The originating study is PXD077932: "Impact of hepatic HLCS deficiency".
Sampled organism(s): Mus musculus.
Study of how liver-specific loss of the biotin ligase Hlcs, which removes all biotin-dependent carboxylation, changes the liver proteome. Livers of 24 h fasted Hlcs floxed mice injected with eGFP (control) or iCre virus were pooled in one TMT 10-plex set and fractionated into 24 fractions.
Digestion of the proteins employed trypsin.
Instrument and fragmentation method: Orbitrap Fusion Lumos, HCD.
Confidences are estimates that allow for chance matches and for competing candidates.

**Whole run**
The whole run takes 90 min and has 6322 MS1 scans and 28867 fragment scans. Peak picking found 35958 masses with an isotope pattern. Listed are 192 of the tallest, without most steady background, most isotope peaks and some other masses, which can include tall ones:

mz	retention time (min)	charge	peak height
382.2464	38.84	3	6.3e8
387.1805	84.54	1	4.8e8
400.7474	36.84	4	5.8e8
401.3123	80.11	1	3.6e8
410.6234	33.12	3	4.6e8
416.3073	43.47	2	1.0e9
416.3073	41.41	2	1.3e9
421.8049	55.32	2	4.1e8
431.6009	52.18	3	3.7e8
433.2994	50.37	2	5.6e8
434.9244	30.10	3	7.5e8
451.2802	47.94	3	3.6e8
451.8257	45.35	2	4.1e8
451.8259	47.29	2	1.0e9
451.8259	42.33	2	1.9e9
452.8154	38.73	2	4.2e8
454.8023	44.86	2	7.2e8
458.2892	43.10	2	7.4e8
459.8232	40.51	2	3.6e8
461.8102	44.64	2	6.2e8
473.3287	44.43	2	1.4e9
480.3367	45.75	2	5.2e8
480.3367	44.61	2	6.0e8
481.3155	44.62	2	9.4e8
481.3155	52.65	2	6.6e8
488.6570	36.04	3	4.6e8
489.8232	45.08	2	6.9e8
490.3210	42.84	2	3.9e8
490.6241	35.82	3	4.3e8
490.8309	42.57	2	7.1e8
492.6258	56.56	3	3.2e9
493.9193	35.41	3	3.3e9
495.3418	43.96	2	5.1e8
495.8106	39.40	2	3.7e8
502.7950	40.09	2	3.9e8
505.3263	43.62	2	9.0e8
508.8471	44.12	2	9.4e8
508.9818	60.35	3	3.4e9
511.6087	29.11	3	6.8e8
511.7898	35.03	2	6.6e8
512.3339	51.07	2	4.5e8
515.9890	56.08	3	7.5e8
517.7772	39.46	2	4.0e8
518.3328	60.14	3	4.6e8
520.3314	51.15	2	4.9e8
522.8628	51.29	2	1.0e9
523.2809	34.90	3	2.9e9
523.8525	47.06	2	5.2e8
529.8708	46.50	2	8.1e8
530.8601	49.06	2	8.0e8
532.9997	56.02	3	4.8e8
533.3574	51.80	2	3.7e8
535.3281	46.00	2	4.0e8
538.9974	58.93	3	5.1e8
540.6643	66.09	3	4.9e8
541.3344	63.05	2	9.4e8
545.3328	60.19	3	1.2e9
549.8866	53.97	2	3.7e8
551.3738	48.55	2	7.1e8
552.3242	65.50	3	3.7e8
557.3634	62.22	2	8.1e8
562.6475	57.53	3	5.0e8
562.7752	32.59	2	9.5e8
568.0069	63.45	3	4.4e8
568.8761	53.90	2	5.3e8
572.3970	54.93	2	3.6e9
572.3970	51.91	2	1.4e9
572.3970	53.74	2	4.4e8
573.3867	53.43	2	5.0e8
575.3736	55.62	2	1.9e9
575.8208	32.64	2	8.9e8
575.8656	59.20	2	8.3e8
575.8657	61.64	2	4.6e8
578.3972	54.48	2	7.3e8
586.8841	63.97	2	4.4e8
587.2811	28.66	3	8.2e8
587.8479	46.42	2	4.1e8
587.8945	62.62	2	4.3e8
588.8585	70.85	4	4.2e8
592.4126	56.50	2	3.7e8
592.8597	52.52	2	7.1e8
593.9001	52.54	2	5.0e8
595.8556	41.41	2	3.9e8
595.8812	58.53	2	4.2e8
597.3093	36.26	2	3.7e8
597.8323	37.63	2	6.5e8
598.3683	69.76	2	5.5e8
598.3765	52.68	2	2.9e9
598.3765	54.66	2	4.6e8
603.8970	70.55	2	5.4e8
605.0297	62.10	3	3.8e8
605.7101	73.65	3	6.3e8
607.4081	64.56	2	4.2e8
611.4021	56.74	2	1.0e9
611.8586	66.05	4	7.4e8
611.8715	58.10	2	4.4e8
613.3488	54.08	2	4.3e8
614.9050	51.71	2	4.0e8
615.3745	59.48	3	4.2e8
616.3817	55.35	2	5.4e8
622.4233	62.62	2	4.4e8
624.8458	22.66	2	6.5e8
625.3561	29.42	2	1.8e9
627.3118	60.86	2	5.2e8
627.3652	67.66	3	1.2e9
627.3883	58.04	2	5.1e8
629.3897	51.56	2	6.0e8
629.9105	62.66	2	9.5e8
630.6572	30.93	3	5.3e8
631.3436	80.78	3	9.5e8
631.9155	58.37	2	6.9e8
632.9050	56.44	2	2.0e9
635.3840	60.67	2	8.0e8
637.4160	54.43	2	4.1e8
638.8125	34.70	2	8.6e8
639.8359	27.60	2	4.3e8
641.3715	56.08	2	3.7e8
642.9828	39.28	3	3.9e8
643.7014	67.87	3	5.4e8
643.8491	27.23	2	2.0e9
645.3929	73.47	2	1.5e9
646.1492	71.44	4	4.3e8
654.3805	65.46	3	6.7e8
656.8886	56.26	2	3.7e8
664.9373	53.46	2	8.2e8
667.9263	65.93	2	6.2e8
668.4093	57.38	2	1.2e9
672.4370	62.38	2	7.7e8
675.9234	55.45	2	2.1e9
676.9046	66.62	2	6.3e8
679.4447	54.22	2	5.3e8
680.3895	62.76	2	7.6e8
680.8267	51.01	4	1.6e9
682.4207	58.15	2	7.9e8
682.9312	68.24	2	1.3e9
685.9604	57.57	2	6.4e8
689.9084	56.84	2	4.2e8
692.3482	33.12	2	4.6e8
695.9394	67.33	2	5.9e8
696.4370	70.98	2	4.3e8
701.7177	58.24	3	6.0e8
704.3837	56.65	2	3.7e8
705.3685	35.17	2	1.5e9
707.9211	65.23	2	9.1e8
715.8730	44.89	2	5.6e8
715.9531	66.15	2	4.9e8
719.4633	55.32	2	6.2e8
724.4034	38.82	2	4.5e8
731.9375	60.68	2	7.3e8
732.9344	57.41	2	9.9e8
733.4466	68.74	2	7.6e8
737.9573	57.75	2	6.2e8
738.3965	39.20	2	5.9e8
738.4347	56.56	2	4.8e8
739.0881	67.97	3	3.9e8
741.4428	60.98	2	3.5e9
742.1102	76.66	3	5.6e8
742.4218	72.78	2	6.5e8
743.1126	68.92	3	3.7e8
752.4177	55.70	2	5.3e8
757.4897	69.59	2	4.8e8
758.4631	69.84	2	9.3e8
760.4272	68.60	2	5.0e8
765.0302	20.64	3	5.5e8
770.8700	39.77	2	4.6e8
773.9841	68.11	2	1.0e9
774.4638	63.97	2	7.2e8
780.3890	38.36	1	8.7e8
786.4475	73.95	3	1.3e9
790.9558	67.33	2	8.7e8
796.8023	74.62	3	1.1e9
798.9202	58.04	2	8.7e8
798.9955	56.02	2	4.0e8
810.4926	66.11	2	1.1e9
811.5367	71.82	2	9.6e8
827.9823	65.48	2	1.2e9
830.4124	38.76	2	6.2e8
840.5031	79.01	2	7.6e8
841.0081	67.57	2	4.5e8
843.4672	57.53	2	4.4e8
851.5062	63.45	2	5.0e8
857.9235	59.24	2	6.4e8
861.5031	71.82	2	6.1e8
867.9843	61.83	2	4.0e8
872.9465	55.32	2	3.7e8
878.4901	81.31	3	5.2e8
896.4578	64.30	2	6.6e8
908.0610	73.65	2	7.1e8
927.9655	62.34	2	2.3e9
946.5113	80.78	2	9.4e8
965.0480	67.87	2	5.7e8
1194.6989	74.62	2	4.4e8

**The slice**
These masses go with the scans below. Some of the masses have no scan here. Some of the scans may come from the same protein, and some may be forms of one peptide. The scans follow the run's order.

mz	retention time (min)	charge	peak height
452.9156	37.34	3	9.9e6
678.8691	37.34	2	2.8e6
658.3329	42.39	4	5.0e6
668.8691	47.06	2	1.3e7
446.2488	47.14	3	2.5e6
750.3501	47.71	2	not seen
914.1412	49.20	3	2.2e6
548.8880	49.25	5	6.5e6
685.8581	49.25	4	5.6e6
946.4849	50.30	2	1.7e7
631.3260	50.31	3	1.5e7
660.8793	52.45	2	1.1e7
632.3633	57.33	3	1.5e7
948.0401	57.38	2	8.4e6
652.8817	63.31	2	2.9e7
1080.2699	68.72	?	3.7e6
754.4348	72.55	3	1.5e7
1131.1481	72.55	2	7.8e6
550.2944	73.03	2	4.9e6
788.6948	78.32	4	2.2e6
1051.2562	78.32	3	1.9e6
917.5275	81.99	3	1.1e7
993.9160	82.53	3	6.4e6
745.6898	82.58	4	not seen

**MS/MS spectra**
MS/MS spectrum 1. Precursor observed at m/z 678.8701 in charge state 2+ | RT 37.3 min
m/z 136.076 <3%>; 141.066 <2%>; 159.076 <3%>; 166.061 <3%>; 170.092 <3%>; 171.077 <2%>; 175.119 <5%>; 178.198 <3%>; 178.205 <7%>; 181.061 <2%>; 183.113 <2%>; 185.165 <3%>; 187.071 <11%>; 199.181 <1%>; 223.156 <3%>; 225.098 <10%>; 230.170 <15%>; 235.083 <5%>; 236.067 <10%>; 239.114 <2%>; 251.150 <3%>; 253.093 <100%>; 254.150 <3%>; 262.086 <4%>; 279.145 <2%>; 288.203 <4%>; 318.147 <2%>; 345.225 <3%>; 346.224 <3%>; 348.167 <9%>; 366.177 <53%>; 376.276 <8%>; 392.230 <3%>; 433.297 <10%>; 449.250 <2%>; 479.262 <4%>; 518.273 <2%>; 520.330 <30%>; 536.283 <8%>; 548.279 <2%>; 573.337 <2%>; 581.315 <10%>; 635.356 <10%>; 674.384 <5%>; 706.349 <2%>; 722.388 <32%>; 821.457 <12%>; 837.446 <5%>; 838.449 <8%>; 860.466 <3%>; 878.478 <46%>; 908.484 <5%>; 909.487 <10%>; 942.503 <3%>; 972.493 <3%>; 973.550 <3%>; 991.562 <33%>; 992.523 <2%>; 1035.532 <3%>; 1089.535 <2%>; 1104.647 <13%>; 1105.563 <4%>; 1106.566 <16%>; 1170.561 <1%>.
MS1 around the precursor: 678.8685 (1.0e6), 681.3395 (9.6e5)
Top hit: DHLLGVSDSGK(+229.16) (prob. 99%)
From: Guanine deaminase (Gda, Q9R111)
Labelled peaks:
223.156,internal HL-CO
225.098,a2
230.170,intact tag
235.083,b2-H2O
251.150,internal HL
253.093,b2
348.167,b3-H2O
366.177,b3
376.276,y1
433.297,y2
479.262,b4
518.273,b5-H2O
520.330,y3
536.283,b5
635.356,b6
722.388,b7
821.457,y6
860.466,y7-H2O
878.478,y7
973.550,y8-H2O
991.562,y8
1104.647,y9

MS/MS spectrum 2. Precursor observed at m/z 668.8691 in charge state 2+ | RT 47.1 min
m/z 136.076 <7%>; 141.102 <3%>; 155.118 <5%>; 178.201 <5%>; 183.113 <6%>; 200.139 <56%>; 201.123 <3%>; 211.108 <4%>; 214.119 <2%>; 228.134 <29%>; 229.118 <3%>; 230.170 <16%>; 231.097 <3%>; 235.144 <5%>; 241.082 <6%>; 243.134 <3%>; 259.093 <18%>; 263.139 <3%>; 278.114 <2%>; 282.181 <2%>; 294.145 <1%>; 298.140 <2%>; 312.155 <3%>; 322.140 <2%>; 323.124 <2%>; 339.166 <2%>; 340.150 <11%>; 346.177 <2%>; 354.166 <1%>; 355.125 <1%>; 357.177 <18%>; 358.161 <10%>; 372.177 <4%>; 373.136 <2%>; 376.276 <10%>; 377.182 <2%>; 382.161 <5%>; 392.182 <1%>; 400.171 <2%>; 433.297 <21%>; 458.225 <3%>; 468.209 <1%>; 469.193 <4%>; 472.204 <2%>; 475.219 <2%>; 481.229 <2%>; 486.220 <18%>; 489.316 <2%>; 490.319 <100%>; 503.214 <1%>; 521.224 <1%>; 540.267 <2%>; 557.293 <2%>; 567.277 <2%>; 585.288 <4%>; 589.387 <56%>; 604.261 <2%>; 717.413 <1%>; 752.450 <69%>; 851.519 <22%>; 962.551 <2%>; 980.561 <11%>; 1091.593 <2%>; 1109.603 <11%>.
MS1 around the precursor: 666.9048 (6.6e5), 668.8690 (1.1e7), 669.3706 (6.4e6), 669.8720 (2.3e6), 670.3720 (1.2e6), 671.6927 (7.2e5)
Top hit: NIEEVYVGGK(+229.16) (prob. 99%)
From: Guanine deaminase (Gda, Q9R111)
Labelled peaks:
136.076,imm Y
200.139,a2
201.123,internal EV-CO
211.108,b2-NH3
214.119,internal VGG
228.134,b2
229.118,internal EV
230.170,intact tag
231.097,internal EE-CO
235.144,internal VY-CO
241.082,internal EE-H2O
243.134,internal IE
259.093,internal EE
263.139,internal VY
339.166,b3-H2O
340.150,b3-NH3
354.166,internal IEE-H2O
357.177,b3
358.161,internal EEV
372.177,internal IEE
376.276,y1
377.182,internal YVGG
392.182,internal EVY
433.297,y2
458.225,a4
468.209,b4-H2O
469.193,b4-NH3
486.220,b4
490.319,y3
521.224,internal EEVY
557.293,a5
567.277,b5-H2O
585.288,b5
589.387,y4
752.450,y5
851.519,y6
962.551,y7-H2O
980.561,y7
1091.593,y8-H2O
1109.603,y8

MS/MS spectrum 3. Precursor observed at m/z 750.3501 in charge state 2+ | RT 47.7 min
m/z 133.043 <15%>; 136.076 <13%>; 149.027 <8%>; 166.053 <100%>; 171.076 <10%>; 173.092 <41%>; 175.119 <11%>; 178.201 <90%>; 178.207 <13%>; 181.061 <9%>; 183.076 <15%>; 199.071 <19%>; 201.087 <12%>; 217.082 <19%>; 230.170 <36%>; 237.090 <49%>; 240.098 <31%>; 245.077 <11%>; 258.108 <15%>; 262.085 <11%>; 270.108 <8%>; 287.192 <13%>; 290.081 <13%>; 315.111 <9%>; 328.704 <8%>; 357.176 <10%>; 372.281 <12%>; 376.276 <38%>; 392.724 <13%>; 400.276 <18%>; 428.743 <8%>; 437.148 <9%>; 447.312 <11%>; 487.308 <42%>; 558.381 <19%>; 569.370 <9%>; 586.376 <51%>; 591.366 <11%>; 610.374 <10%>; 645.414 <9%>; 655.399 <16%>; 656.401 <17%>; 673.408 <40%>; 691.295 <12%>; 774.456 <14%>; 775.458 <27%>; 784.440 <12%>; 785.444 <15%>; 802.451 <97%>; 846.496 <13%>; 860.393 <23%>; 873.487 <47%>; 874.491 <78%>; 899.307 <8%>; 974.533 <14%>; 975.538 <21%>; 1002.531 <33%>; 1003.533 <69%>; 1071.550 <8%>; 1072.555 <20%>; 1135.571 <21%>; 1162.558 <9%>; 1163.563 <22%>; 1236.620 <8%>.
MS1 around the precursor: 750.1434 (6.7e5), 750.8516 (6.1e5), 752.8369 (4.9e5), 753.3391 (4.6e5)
Top hit: (+229.16)-GLSVSEAEC(+57.02)TAM(+15.99) (prob. 99%)
From: Mitochondrial amidoxime-reducing component 1 (Mtarc1, Q9CW42)
Labelled peaks:
133.043,imm C(cam)
166.053,y1
173.092,y2-CH4SO
230.170,intact tag
237.090,y2
287.192,b1
372.281,a2
400.276,b2
487.308,b3
558.381,a4
586.376,b4
645.414,a5
655.399,b5-H2O
673.408,b5
774.456,a6
784.440,b6-H2O
802.451,b6
873.487,b7
974.533,a8
1002.531,b8
1162.558,b9

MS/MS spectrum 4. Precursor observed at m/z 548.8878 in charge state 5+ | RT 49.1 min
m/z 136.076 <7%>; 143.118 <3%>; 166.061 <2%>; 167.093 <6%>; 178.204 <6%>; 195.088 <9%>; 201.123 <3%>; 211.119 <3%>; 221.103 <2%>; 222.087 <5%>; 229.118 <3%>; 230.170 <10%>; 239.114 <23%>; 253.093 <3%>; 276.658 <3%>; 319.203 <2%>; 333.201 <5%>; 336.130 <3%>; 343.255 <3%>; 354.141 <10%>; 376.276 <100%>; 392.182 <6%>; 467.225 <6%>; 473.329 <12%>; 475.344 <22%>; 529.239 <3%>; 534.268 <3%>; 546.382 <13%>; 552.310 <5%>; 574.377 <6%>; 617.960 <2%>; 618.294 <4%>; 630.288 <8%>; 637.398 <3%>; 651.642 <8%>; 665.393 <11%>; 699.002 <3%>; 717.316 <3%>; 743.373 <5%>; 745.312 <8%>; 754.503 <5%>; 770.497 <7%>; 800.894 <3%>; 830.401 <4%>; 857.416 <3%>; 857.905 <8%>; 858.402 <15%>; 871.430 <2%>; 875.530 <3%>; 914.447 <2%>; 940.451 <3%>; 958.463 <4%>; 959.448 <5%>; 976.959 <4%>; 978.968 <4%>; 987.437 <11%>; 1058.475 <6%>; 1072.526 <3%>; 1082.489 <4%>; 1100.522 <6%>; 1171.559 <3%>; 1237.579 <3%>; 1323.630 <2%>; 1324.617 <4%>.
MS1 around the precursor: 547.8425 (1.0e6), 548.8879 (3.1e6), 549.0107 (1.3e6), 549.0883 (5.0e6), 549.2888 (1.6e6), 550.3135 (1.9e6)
Top hit: THDLYIQSHISENREEIEAVK(+229.16) (prob. 99%)
From: Guanine deaminase (Gda, Q9R111)
Labelled peaks:
136.076,imm Y
201.123,internal IS
211.119,a2
221.103,b2-H2O
229.118,internal DL
230.170,intact tag
239.114,b2
253.093,internal HD
336.130,b3-H2O
354.141,b3
376.276,y1
392.182,internal DLY
467.225,b4
475.344,y2
529.239,internal HDLY
546.382,y3
630.288,b5
651.642,b16+++
743.373,b6
770.497,y5-H2O
871.430,b7
940.451,b8-H2O
958.463,b8
976.959,b16++

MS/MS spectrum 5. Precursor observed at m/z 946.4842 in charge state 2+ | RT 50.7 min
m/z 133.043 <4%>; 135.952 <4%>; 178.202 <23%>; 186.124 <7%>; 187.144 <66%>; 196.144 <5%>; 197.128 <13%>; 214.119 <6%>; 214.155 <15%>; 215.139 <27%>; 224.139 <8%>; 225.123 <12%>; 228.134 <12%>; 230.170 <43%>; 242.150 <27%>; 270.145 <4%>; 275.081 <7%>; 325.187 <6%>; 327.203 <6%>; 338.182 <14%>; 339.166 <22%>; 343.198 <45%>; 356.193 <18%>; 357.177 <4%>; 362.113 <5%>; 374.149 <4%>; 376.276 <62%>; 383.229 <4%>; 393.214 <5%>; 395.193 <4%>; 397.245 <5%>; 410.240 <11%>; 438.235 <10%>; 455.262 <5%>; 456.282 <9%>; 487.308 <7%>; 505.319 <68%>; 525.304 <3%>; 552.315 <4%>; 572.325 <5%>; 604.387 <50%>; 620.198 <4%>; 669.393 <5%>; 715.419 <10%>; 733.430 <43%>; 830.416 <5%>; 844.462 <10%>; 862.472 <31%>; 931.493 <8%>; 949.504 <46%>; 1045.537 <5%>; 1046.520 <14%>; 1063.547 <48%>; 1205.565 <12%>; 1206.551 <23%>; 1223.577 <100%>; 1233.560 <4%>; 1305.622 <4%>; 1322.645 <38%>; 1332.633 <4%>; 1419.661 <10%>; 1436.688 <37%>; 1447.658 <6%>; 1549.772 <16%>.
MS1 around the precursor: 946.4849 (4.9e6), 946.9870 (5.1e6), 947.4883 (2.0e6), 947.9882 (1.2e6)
Top hit: TIQLNVC(+57.02)NSEEVEK(+229.16) (prob. 99%)
From: D-beta-hydroxybutyrate dehydrogenase, mitochondrial (Bdh1, Q80XN0)
Labelled peaks:
133.043,imm C(cam)
186.124,internal NV-CO
187.144,a2
197.128,b2-H2O
214.119,internal NV
214.155,internal IQ-CO
215.139,b2
228.134,internal LN
230.170,intact tag
242.150,internal IQ
275.081,internal C(+57.02)N
325.187,b3-H2O
327.203,internal LNV
343.198,b3
356.193,internal QLN
362.113,internal C(+57.02)NS
374.149,internal NVC(+57.02)
376.276,y1
455.262,internal QLNV
456.282,b4
487.308,y2-H2O
505.319,y2
552.315,b5-H2O
604.387,y3
669.393,b6
715.419,y4-H2O
733.430,y4
830.416,y12-H2O++
844.462,y5-H2O
862.472,y5
931.493,y6-H2O
949.504,y6
1045.537,y7-H2O
1046.520,y7-NH3
1063.547,y7
1205.565,y8-H2O
1206.551,y8-NH3
1223.577,y8
1305.622,y9-NH3
1322.645,y9
1419.661,y10-NH3
1436.688,y10
1549.772,y11

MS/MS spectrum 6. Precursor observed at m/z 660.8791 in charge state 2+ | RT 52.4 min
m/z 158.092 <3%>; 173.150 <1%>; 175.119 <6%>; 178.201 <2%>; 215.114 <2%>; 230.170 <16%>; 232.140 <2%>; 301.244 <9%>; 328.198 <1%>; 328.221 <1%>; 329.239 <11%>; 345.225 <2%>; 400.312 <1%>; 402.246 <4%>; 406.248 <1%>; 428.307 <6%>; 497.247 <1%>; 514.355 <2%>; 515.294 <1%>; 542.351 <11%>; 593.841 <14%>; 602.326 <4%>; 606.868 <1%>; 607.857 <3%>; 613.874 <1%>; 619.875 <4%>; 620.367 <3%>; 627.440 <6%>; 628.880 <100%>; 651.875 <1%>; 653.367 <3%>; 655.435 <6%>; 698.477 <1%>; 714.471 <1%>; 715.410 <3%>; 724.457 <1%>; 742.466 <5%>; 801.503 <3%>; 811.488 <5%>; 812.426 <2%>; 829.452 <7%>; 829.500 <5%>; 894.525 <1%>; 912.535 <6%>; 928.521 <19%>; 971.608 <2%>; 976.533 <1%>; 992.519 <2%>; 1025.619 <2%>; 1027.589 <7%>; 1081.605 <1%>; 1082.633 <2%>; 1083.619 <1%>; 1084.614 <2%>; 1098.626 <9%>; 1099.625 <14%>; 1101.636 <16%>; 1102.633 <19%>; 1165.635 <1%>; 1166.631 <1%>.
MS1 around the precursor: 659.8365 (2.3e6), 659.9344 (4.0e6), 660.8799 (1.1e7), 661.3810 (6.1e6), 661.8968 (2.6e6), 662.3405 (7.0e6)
Top hit: (+229.16)-VVNISSM(+15.99)LGR (prob. 99%)
From: D-beta-hydroxybutyrate dehydrogenase, mitochondrial (Bdh1, Q80XN0)
Labelled peaks:
158.092,y1-NH3
175.119,y1
215.114,y2-NH3
230.170,intact tag
232.140,y2
301.244,a1
328.198,y3-NH3
329.239,b1
345.225,y3
400.312,a2
428.307,b2
514.355,a3
515.294,y5-CH4SO
542.351,b3
602.326,y6-CH4SO
627.440,a4
628.880,parent-CH4SO++
651.875,parent-H2O++
655.435,b4
714.471,a5
715.410,y7-CH4SO
724.457,b5-H2O
742.466,b5
801.503,a6
811.488,b6-H2O
829.452,y8-CH4SO
829.500,b6
912.535,b7-CH4SO
928.521,y9-CH4SO
976.533,b7
992.519,y9
1025.619,b8-CH4SO

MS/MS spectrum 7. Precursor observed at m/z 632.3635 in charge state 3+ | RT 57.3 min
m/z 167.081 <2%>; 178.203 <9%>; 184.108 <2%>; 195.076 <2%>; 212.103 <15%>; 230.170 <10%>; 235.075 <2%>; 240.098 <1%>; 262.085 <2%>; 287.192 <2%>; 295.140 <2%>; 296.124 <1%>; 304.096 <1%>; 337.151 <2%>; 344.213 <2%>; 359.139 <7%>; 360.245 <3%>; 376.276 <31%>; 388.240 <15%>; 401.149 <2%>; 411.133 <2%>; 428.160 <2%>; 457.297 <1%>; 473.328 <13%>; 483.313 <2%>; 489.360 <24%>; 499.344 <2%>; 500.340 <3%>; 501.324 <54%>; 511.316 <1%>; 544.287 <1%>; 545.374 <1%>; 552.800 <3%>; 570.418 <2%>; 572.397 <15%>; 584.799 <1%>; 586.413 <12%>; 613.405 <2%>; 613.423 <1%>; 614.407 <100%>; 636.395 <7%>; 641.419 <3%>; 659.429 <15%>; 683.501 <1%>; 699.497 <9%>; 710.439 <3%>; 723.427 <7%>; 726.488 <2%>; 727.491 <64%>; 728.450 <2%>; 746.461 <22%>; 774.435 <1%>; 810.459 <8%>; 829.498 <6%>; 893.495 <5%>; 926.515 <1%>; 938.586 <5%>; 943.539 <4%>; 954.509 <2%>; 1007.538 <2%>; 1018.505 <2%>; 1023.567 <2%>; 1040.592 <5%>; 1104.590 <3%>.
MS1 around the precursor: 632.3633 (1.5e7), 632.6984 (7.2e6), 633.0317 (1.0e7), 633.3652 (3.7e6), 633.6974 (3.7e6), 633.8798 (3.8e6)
Top hit: (+229.16)-GTILLPNM(+15.99)SSM(+15.99)LK(+229.16) (prob. 70%); else (+229.16)-GTILIPNM(+15.99)SSM(+15.99)LK(+229.16) (prob. 30%)
The sequence fits with Ile and with Leu.
From: Cytochrome P450 2D9 (Cyp2d9, P11714)
Labelled peaks, taking the likeliest candidate:
184.108,internal PN-CO
212.103,internal PN
230.170,intact tag
235.075,internal M(+15.99)S
262.085,internal NM(+15.99)
287.192,b1
359.139,internal PNM(+15.99)
360.245,a2
376.276,y1
388.240,b2
473.328,a3
483.313,b3-H2O
489.360,y2
501.324,b3
552.800,y8-CH4SO++
572.397,y3-CH4SO
584.799,y8++
586.413,a4
614.407,b4
636.395,y3
659.429,y4-CH4SO
699.497,a5
723.427,y4
727.491,b5
746.461,y5-CH4SO
810.459,y5
893.495,y6-CH4SO
938.586,b7
1007.538,y7-CH4SO
1104.590,y8-CH4SO

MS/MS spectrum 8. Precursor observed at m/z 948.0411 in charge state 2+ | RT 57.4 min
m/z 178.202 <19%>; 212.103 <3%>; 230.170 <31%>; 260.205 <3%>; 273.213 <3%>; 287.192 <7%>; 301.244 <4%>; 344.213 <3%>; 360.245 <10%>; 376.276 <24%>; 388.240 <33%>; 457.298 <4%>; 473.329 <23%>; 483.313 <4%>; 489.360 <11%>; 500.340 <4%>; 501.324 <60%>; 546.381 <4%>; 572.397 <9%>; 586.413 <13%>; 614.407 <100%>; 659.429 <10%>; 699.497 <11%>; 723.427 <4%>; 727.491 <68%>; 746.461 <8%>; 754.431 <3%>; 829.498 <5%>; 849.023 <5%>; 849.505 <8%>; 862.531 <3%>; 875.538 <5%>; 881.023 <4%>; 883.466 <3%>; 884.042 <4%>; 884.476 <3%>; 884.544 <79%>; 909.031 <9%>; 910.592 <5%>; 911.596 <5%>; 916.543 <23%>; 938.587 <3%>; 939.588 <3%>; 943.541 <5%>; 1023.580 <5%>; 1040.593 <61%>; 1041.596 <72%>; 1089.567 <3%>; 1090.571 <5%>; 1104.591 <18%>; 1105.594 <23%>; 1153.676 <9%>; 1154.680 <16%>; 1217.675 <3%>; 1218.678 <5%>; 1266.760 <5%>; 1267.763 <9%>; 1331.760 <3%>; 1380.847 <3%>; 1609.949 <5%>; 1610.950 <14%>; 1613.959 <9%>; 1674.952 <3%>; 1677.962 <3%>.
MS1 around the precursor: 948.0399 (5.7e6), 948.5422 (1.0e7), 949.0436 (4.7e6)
Top hit: (+229.16)-GTILLPNM(+15.99)SSM(+15.99)LK(+229.16) (prob. 70%); else (+229.16)-GTILIPNM(+15.99)SSM(+15.99)LK(+229.16) (prob. 30%)
The sequence fits with Ile and with Leu.
From: Cytochrome P450 2D9 (Cyp2d9, P11714)
Labelled peaks, taking the likeliest candidate:
230.170,intact tag
287.192,b1
360.245,a2
376.276,y1
388.240,b2
473.329,a3
483.313,b3-H2O
489.360,y2
501.324,b3
572.397,y3-CH4SO
586.413,a4
614.407,b4
659.429,y4-CH4SO
699.497,a5
723.427,y4
727.491,b5
746.461,y5-CH4SO
754.431,y11++
910.592,a7
911.596,a7 13C
938.587,b7
939.588,b7 13C
1104.591,y8-CH4SO
1105.594,y8-CH4SO 13C
1217.675,y9-CH4SO
1218.678,y9-CH4SO 13C

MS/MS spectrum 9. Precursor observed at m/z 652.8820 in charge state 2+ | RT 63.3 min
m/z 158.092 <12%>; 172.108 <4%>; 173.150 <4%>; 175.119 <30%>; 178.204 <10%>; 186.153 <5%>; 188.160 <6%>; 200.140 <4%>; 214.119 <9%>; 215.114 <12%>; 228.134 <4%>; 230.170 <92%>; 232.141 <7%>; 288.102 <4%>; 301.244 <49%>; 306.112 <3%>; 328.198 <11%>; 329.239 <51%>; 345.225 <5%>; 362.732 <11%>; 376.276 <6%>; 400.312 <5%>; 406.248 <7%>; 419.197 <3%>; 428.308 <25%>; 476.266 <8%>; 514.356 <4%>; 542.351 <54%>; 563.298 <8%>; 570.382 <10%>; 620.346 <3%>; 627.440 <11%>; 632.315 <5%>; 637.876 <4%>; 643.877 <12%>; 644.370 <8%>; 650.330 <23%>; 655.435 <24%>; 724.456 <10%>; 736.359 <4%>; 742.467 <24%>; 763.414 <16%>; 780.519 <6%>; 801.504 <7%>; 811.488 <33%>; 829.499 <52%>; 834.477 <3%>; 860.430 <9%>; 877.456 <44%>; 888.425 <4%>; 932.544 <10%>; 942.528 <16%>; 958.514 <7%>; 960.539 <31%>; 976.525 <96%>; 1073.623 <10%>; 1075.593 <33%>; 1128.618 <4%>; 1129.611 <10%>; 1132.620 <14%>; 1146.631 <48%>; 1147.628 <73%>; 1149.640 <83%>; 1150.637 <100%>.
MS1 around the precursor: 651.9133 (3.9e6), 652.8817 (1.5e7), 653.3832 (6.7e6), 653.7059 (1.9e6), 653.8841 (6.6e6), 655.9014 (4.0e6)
Relative to scan 6, this peptide measures about 15.99 Da lighter. The peaks in common include that scan's b2, b3, b4, b5, b6, y1, y2 and y3. Shifted by that mass: that scan's b7 to 960.539, y9 to 976.525.
Top hit: (+229.16)-VVNISSMLGR (prob. 99%)
From: D-beta-hydroxybutyrate dehydrogenase, mitochondrial (Bdh1, Q80XN0)
Labelled peaks:
158.092,y1-NH3
175.119,y1
200.140,internal NI-CO
214.119,internal VN
215.114,y2-NH3
228.134,internal NI
230.170,intact tag
232.141,y2
288.102,internal SSM-H2O
301.244,a1
306.112,internal SSM
328.198,y3-NH3
329.239,b1
345.225,y3
400.312,a2
419.197,internal ISSM
428.308,b2
476.266,y4
514.356,a3
542.351,b3
563.298,y5
627.440,a4
632.315,y6-H2O
643.877,parent-H2O++
644.370,parent-NH3++
650.330,y6
655.435,b4
724.456,b5-H2O
742.467,b5
763.414,y7
801.504,a6
811.488,b6-H2O
829.499,b6
860.430,y8-NH3
877.456,y8
932.544,a7
942.528,b7-H2O
958.514,y9-H2O
960.539,b7
976.525,y9
1073.623,b8

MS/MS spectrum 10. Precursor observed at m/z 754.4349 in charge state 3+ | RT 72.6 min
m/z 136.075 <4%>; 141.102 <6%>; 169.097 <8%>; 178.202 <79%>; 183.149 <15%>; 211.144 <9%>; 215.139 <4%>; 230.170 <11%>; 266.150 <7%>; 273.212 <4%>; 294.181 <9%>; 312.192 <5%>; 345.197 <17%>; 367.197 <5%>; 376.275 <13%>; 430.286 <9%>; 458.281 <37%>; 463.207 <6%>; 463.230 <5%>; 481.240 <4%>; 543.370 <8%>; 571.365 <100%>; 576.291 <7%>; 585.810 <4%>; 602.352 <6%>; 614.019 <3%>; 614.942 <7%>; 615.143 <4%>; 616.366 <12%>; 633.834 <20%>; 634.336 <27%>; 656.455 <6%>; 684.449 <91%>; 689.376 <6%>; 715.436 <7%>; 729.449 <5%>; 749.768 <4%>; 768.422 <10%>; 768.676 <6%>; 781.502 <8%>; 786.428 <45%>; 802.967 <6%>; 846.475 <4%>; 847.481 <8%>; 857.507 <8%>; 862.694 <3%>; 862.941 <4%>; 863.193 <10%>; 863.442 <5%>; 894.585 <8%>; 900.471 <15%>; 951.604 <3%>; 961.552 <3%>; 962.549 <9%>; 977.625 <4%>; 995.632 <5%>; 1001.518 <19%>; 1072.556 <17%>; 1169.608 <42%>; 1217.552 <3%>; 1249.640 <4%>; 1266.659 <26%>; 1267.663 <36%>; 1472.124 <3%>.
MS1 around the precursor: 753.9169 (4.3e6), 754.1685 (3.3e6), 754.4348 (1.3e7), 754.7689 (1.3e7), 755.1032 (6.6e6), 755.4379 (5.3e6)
Top hit: (+229.16)-DLLLPITPPATNPLLQC(+57.02)R (prob. 99%)
From: Mitochondrial amidoxime-reducing component 1 (Mtarc1, Q9CW42)
Labelled peaks:
141.102,internal PA-CO
169.097,internal PA
183.149,internal LP-CO
211.144,internal LP
215.139,internal IT
230.170,intact tag
266.150,internal PPA
294.181,internal PIT-H2O
312.192,internal PIT
345.197,b1
367.197,internal TPPA
430.286,a2
458.281,b2
463.207,y3
481.240,internal PPATN
543.370,a3
571.365,b3
576.291,y4
633.834,y11++
634.336,y11++ 13C
656.455,a4
684.449,b4
689.376,y5
781.502,b5
786.428,y6
894.585,b6
900.471,y7
977.625,b7-H2O
995.632,b7
1001.518,y8
1072.556,y9
1169.608,y10
1249.640,y11-NH3
1266.659,y11
1267.663,y11 13C

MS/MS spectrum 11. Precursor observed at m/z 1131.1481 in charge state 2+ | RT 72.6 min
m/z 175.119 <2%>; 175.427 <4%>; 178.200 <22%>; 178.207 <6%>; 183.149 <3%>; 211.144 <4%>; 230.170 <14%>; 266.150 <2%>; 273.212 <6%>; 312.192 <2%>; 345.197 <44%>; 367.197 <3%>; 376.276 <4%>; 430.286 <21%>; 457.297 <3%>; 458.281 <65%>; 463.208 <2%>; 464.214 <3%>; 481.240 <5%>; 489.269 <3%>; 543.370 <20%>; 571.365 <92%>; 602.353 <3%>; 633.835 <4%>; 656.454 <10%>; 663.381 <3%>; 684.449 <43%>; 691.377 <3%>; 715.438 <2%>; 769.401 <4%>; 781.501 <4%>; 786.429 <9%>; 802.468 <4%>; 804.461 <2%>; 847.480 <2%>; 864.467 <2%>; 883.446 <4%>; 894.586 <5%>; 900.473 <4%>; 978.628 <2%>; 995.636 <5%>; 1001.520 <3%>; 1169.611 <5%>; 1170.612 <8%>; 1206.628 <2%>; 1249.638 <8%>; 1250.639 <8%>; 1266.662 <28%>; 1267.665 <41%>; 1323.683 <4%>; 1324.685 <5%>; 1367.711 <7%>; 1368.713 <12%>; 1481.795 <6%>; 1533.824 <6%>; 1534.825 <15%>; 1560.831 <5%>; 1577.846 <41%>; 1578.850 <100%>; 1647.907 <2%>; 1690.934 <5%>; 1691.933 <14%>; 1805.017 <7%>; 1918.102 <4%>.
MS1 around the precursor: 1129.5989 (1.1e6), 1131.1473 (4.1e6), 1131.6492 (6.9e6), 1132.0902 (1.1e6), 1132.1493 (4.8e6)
The same neutral mass as scan 10, at another charge and at about the same time. The peaks in common include scan 10's b7, y3, y6, y7, y8, y10, y11 and y11++.
Top hit: (+229.16)-DLLLPITPPATNPLLQC(+57.02)R (prob. 99%)
From: Mitochondrial amidoxime-reducing component 1 (Mtarc1, Q9CW42)
Labelled peaks:
175.119,y1
183.149,internal LP-CO
211.144,internal LP
230.170,intact tag
266.150,internal PPA
312.192,internal PIT
345.197,b1
367.197,internal TPPA
430.286,a2
458.281,b2
463.208,y3
481.240,internal PPATN
543.370,a3
571.365,b3
633.835,y11++
656.454,a4
684.449,b4
769.401,y6-NH3
781.501,b5
786.429,y6
883.446,y7-NH3
894.586,b6
900.473,y7
995.636,b7
1001.520,y8
1169.611,y10
1170.612,y10 13C
1249.638,y11-NH3
1250.639,y11-NH3 13C
1266.662,y11
1267.665,y11 13C
1367.711,y12
1560.831,y14-NH3
1577.846,y14
1690.934,y15

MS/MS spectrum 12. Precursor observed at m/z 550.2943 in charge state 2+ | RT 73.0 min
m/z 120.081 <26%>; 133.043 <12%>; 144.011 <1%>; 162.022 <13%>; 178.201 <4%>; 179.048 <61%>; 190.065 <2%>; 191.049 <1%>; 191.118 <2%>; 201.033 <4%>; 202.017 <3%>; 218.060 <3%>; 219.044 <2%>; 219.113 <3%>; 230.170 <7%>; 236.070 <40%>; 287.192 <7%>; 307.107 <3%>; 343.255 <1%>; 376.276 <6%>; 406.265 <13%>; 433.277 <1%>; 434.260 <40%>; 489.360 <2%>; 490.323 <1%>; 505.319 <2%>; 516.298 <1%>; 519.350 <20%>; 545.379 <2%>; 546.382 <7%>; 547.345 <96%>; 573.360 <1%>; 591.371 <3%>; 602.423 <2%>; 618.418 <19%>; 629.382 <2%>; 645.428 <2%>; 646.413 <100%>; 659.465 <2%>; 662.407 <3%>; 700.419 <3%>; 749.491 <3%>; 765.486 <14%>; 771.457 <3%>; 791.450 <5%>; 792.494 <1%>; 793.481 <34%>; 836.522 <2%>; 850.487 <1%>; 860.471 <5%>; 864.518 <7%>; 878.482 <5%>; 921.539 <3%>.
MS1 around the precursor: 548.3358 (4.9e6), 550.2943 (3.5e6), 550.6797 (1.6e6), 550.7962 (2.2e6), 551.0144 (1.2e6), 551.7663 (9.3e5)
Top hit: (+229.16)-GFLVFAGC(+57.02) (prob. 99%)
From: D-beta-hydroxybutyrate dehydrogenase, mitochondrial (Bdh1, Q80XN0)
Labelled peaks:
120.081,imm F
133.043,imm C(cam)
179.048,y1
191.118,internal FA-CO
218.060,y2-H2O
219.113,internal FA
230.170,intact tag
236.070,y2
287.192,b1
307.107,y3
406.265,a2
434.260,b2
519.350,a3
547.345,b3
618.418,a4
646.413,b4
765.486,a5
793.481,b5
836.522,a6
864.518,b6
921.539,b7

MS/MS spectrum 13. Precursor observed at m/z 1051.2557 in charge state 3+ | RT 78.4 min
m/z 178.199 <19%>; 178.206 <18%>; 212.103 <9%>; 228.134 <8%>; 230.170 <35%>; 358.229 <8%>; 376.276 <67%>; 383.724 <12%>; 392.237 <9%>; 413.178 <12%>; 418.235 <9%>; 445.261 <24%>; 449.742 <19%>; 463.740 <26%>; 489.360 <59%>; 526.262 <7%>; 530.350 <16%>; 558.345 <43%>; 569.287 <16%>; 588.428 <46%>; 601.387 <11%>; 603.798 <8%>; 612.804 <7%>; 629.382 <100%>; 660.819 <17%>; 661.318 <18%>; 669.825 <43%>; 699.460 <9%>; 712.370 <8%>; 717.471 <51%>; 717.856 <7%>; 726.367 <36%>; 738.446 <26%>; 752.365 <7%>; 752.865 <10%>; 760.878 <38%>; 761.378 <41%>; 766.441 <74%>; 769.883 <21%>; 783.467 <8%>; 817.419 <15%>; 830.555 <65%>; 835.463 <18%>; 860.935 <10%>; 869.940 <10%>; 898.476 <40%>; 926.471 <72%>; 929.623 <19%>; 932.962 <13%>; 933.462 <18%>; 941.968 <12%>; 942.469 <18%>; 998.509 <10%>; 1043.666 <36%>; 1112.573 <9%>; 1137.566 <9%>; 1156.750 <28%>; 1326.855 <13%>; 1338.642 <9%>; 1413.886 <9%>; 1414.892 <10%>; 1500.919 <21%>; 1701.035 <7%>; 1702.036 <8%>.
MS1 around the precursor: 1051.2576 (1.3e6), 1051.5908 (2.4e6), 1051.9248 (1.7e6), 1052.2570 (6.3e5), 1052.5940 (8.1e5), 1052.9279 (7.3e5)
Top hit: (+229.16)-GASIAHC(+57.02)PNSNLSLSSGLLNVLEVLK(+229.16) (prob. 99%)
From: Guanine deaminase (Gda, Q9R111)
Labelled peaks:
212.103,internal PN
228.134,internal NL
230.170,intact tag
358.229,b2
376.276,y1
383.724,b6++
413.178,internal PNSN
445.261,b3
463.740,b7++
489.360,y2
526.262,internal PNSNL
530.350,a4
558.345,b4
569.287,b9++
588.428,y3
601.387,a5
603.798,b10-H2O++
612.804,b10++
629.382,b5
660.819,b11-H2O++
661.318,b11-H2O++ 13C
669.825,b11++
699.460,y4-H2O
717.471,y4
717.856,b12-NH3++
726.367,b12++
738.446,a6
760.878,b13-H2O++
761.378,b13-H2O++ 13C
766.441,b6
769.883,b13++
817.419,b14-H2O++
830.555,y5
860.935,b15-H2O++
869.940,b15++
898.476,a7
926.471,b7
929.623,y6
932.962,b17-H2O++
933.462,b17-NH3++
941.968,b17++
942.469,b17++ 13C
998.509,b18++
1043.666,y7
1137.566,b9
1156.750,y8
1326.855,y10
1338.642,b11
1413.886,y11
1414.892,y11 13C
1500.919,y12
1701.035,y14
1702.036,y14 13C

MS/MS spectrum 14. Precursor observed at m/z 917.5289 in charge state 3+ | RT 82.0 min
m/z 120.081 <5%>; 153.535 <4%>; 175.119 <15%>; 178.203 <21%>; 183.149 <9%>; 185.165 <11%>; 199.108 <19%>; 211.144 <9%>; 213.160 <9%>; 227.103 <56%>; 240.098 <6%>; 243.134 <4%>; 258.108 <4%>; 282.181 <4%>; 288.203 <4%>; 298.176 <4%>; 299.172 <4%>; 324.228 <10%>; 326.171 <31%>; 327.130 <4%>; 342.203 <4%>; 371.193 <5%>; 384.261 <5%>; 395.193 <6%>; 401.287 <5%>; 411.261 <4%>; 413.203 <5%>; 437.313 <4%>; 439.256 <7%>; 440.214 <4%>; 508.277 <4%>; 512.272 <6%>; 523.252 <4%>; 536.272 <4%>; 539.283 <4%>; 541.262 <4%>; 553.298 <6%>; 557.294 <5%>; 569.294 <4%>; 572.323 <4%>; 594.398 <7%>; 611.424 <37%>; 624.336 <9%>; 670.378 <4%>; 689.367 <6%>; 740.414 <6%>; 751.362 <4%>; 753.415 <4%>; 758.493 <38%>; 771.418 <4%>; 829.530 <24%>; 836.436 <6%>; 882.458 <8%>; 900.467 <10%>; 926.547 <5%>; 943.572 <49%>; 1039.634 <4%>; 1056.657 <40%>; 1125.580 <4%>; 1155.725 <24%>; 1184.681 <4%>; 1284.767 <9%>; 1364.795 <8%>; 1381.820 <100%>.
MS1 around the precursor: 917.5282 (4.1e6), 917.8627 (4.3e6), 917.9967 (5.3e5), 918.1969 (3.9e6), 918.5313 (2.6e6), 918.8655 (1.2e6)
Top hit: VLEQSLTEVSGLIPEVLNAFPILLR (prob. 99%)
From: Cytochrome P450 2D9 (Cyp2d9, P11714)
Labelled peaks:
120.081,imm F
175.119,y1
183.149,internal IP-CO
185.165,a2
199.108,internal PE-CO
211.144,internal IP
213.160,b2
227.103,internal PE
240.098,internal EQ-H2O
243.134,internal LE
258.108,internal EQ
288.203,y2
299.172,internal LNA
324.228,internal LIP
326.171,internal PEV
342.203,b3
371.193,internal LEQ
384.261,y3-NH3
401.287,y3
437.313,internal PILL
439.256,internal IPEV
539.283,b5-H2O
553.298,internal PEVLN
557.294,b5
594.398,y5-NH3
611.424,y5
624.336,internal PEVLNA
670.378,b6
753.415,b7-H2O
758.493,y6
771.418,b7
829.530,y7
882.458,b8-H2O
900.467,b8
926.547,y8-NH3
943.572,y8
1039.634,y9-NH3
1056.657,y9
1125.580,b11-H2O
1155.725,y10
1284.767,y11
1364.795,y12-NH3
1381.820,y12

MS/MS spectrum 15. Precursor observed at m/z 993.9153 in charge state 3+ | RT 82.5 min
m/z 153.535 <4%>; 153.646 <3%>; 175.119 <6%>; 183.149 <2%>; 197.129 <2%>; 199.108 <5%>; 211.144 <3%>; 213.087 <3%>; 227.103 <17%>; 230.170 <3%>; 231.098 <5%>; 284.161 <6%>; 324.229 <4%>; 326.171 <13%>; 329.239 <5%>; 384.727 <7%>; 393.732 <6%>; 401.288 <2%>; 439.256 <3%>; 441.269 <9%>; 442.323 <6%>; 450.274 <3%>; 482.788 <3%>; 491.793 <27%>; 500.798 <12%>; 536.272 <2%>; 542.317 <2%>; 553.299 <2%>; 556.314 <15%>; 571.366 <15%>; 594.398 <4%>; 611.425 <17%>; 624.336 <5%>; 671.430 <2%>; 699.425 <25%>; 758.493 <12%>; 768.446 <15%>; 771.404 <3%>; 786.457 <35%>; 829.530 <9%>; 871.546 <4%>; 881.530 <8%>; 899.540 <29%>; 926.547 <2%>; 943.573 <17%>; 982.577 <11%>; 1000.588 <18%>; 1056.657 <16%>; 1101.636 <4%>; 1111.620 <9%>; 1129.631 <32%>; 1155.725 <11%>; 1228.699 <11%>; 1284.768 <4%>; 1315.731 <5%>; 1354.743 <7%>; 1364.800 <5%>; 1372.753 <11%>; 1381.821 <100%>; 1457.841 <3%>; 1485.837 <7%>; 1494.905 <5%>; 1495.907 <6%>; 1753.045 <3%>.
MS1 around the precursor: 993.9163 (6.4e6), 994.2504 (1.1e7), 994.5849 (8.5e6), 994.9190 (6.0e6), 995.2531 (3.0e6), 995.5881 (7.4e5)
Against scan 14, this peptide measures about 229.16 Da heavier. The peaks in common include scan 14's y5, y6, y7, y8, y9, y10, y11 and y12. Shifted by that mass: scan 14's b2 to 442.323, b3 to 571.366, b5 to 786.457, b6 to 899.540, b7 to 1000.588.
Top hit: (+229.16)-VLEQSLTEVSGLIPEVLNAFPILLR (prob. 99%)
From: Cytochrome P450 2D9 (Cyp2d9, P11714)
Labelled peaks:
175.119,y1
183.149,internal IP-CO
199.108,internal PE-CO
211.144,internal IP
213.087,internal TE-H2O
227.103,internal PE
230.170,intact tag
231.098,internal TE
324.229,internal LIP
326.171,internal PEV
329.239,b1
401.288,y3
439.256,internal IPEV
442.323,b2
553.299,internal PEVLN
571.366,b3
594.398,y5-NH3
611.425,y5
624.336,internal PEVLNA
671.430,a4
699.425,b4
758.493,y6
768.446,b5-H2O
786.457,b5
829.530,y7
871.546,a6
881.530,b6-H2O
899.540,b6
926.547,y8-NH3
943.573,y8
982.577,b7-H2O
1000.588,b7
1056.657,y9
1101.636,a8
1111.620,b8-H2O
1129.631,b8
1155.725,y10
1228.699,b9
1284.768,y11
1315.731,b10
1354.743,b11-H2O
1364.800,y12-NH3
1372.753,b11
1381.821,y12
1457.841,a12
1485.837,b12
1494.905,y13
1495.907,y13 13C

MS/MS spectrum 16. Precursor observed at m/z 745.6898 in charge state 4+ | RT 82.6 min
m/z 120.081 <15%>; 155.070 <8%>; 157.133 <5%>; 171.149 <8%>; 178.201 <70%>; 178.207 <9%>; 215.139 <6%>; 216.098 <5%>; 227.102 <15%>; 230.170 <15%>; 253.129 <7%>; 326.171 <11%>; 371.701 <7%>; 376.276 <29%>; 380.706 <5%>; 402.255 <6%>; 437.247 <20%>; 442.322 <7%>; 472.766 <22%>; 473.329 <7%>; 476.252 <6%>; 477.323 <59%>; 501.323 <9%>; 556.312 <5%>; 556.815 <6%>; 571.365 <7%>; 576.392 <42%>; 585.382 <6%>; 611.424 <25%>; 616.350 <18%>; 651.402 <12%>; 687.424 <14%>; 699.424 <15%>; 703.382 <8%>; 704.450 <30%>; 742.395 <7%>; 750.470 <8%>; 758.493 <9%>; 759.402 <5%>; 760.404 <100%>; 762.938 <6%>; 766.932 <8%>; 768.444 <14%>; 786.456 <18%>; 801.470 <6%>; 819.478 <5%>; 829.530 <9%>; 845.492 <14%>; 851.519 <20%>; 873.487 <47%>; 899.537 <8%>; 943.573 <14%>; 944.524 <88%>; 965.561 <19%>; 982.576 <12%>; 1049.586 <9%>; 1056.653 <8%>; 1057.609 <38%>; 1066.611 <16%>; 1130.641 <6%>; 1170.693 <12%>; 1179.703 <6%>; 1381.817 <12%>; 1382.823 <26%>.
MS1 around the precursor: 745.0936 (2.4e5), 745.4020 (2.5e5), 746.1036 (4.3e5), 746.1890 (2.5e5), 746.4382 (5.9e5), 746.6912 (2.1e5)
The same neutral mass as scan 15, in a different charge state and at about the same time. Recurring here: that scan's b5, b6, y5, y6, y7, y8, y9 and y12.
Top hit: (+229.16)-VLEQSLTEVSGLIPEVLNAFPILLR (prob. 90%)
From: Cytochrome P450 2D9 (Cyp2d9, P11714)
Labelled peaks:
120.081,imm F
230.170,intact tag
442.322,b2
571.365,b3
611.424,y5
699.424,b4
758.493,y6
768.444,b5-H2O
786.456,b5
829.530,y7
899.537,b6
943.573,y8
982.576,b7-H2O
1056.653,y9
1381.817,y12
Probable co-eluting peptide: (+229.16)-TAVDSGIALLTNFQVTK(+229.16) (3+), giving y1 376.276, b2 402.255, y2 477.323, b3 501.323, y3 576.392, b4 616.350, b5 703.382, y4 704.450, b6 760.404, y5 851.519, b7 873.487, b8 944.524, y6 965.561, b9 1057.609, y7 1066.611, b10 1170.693

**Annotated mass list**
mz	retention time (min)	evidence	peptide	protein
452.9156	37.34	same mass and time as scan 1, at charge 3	DHLLGVSDSGK(+229.16)	Gda
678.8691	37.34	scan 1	DHLLGVSDSGK(+229.16)	Gda
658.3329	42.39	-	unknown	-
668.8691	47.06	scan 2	NIEEVYVGGK(+229.16)	Gda
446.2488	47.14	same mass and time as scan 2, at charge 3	NIEEVYVGGK(+229.16)	Gda
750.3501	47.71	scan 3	(+229.16)-GLSVSEAEC(+57.02)TAM(+15.99)	Mtarc1
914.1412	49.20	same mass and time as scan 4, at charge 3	THDLYIQSHISENREEIEAVK(+229.16)	Gda
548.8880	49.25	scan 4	THDLYIQSHISENREEIEAVK(+229.16)	Gda
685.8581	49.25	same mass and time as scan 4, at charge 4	THDLYIQSHISENREEIEAVK(+229.16)	Gda
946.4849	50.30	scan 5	TIQLNVC(+57.02)NSEEVEK(+229.16)	Bdh1
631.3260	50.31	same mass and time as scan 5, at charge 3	TIQLNVC(+57.02)NSEEVEK(+229.16)	Bdh1
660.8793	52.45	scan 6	(+229.16)-VVNISSM(+15.99)LGR	Bdh1
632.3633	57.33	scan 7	(+229.16)-GTILLPNM(+15.99)SSM(+15.99)LK(+229.16) (I or L uncertain)	Cyp2d9
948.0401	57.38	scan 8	(+229.16)-GTILLPNM(+15.99)SSM(+15.99)LK(+229.16) (I or L uncertain)	Cyp2d9
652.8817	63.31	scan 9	(+229.16)-VVNISSMLGR	Bdh1
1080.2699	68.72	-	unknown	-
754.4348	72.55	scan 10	(+229.16)-DLLLPITPPATNPLLQC(+57.02)R	Mtarc1
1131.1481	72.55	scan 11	(+229.16)-DLLLPITPPATNPLLQC(+57.02)R	Mtarc1
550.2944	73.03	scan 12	(+229.16)-GFLVFAGC(+57.02)	Bdh1
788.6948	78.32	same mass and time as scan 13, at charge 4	(+229.16)-GASIAHC(+57.02)PNSNLSLSSGLLNVLEVLK(+229.16)	Gda
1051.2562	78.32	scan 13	(+229.16)-GASIAHC(+57.02)PNSNLSLSSGLLNVLEVLK(+229.16)	Gda
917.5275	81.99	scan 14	VLEQSLTEVSGLIPEVLNAFPILLR	Cyp2d9
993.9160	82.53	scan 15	(+229.16)-VLEQSLTEVSGLIPEVLNAFPILLR	Cyp2d9
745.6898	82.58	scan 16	(+229.16)-VLEQSLTEVSGLIPEVLNAFPILLR	Cyp2d9

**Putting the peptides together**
- Scans 1, 2, 4 and 13: 4 peptides of Guanine deaminase (Gda, Q9R111). These scans cover residues 31-41, 232-252, 295-320 and 436-445 of its 454 residues.
- Scans 3, 10 and 11: 2 peptides of Mitochondrial amidoxime-reducing component 1 (Mtarc1, Q9CW42). These scans cover residues 74-85 and 136-153 of its 340 residues.
- Scans 5, 6, 9 and 12: 3 peptides of D-beta-hydroxybutyrate dehydrogenase, mitochondrial (Bdh1, Q80XN0). These scans cover residues 79-86, 109-122 and 190-199 of its 343 residues.
- Scans 7, 8, 14, 15 and 16: 2 peptides of Cytochrome P450 2D9 (Cyp2d9, P11714). These scans cover residues 211-235 and 395-407 of its 504 residues.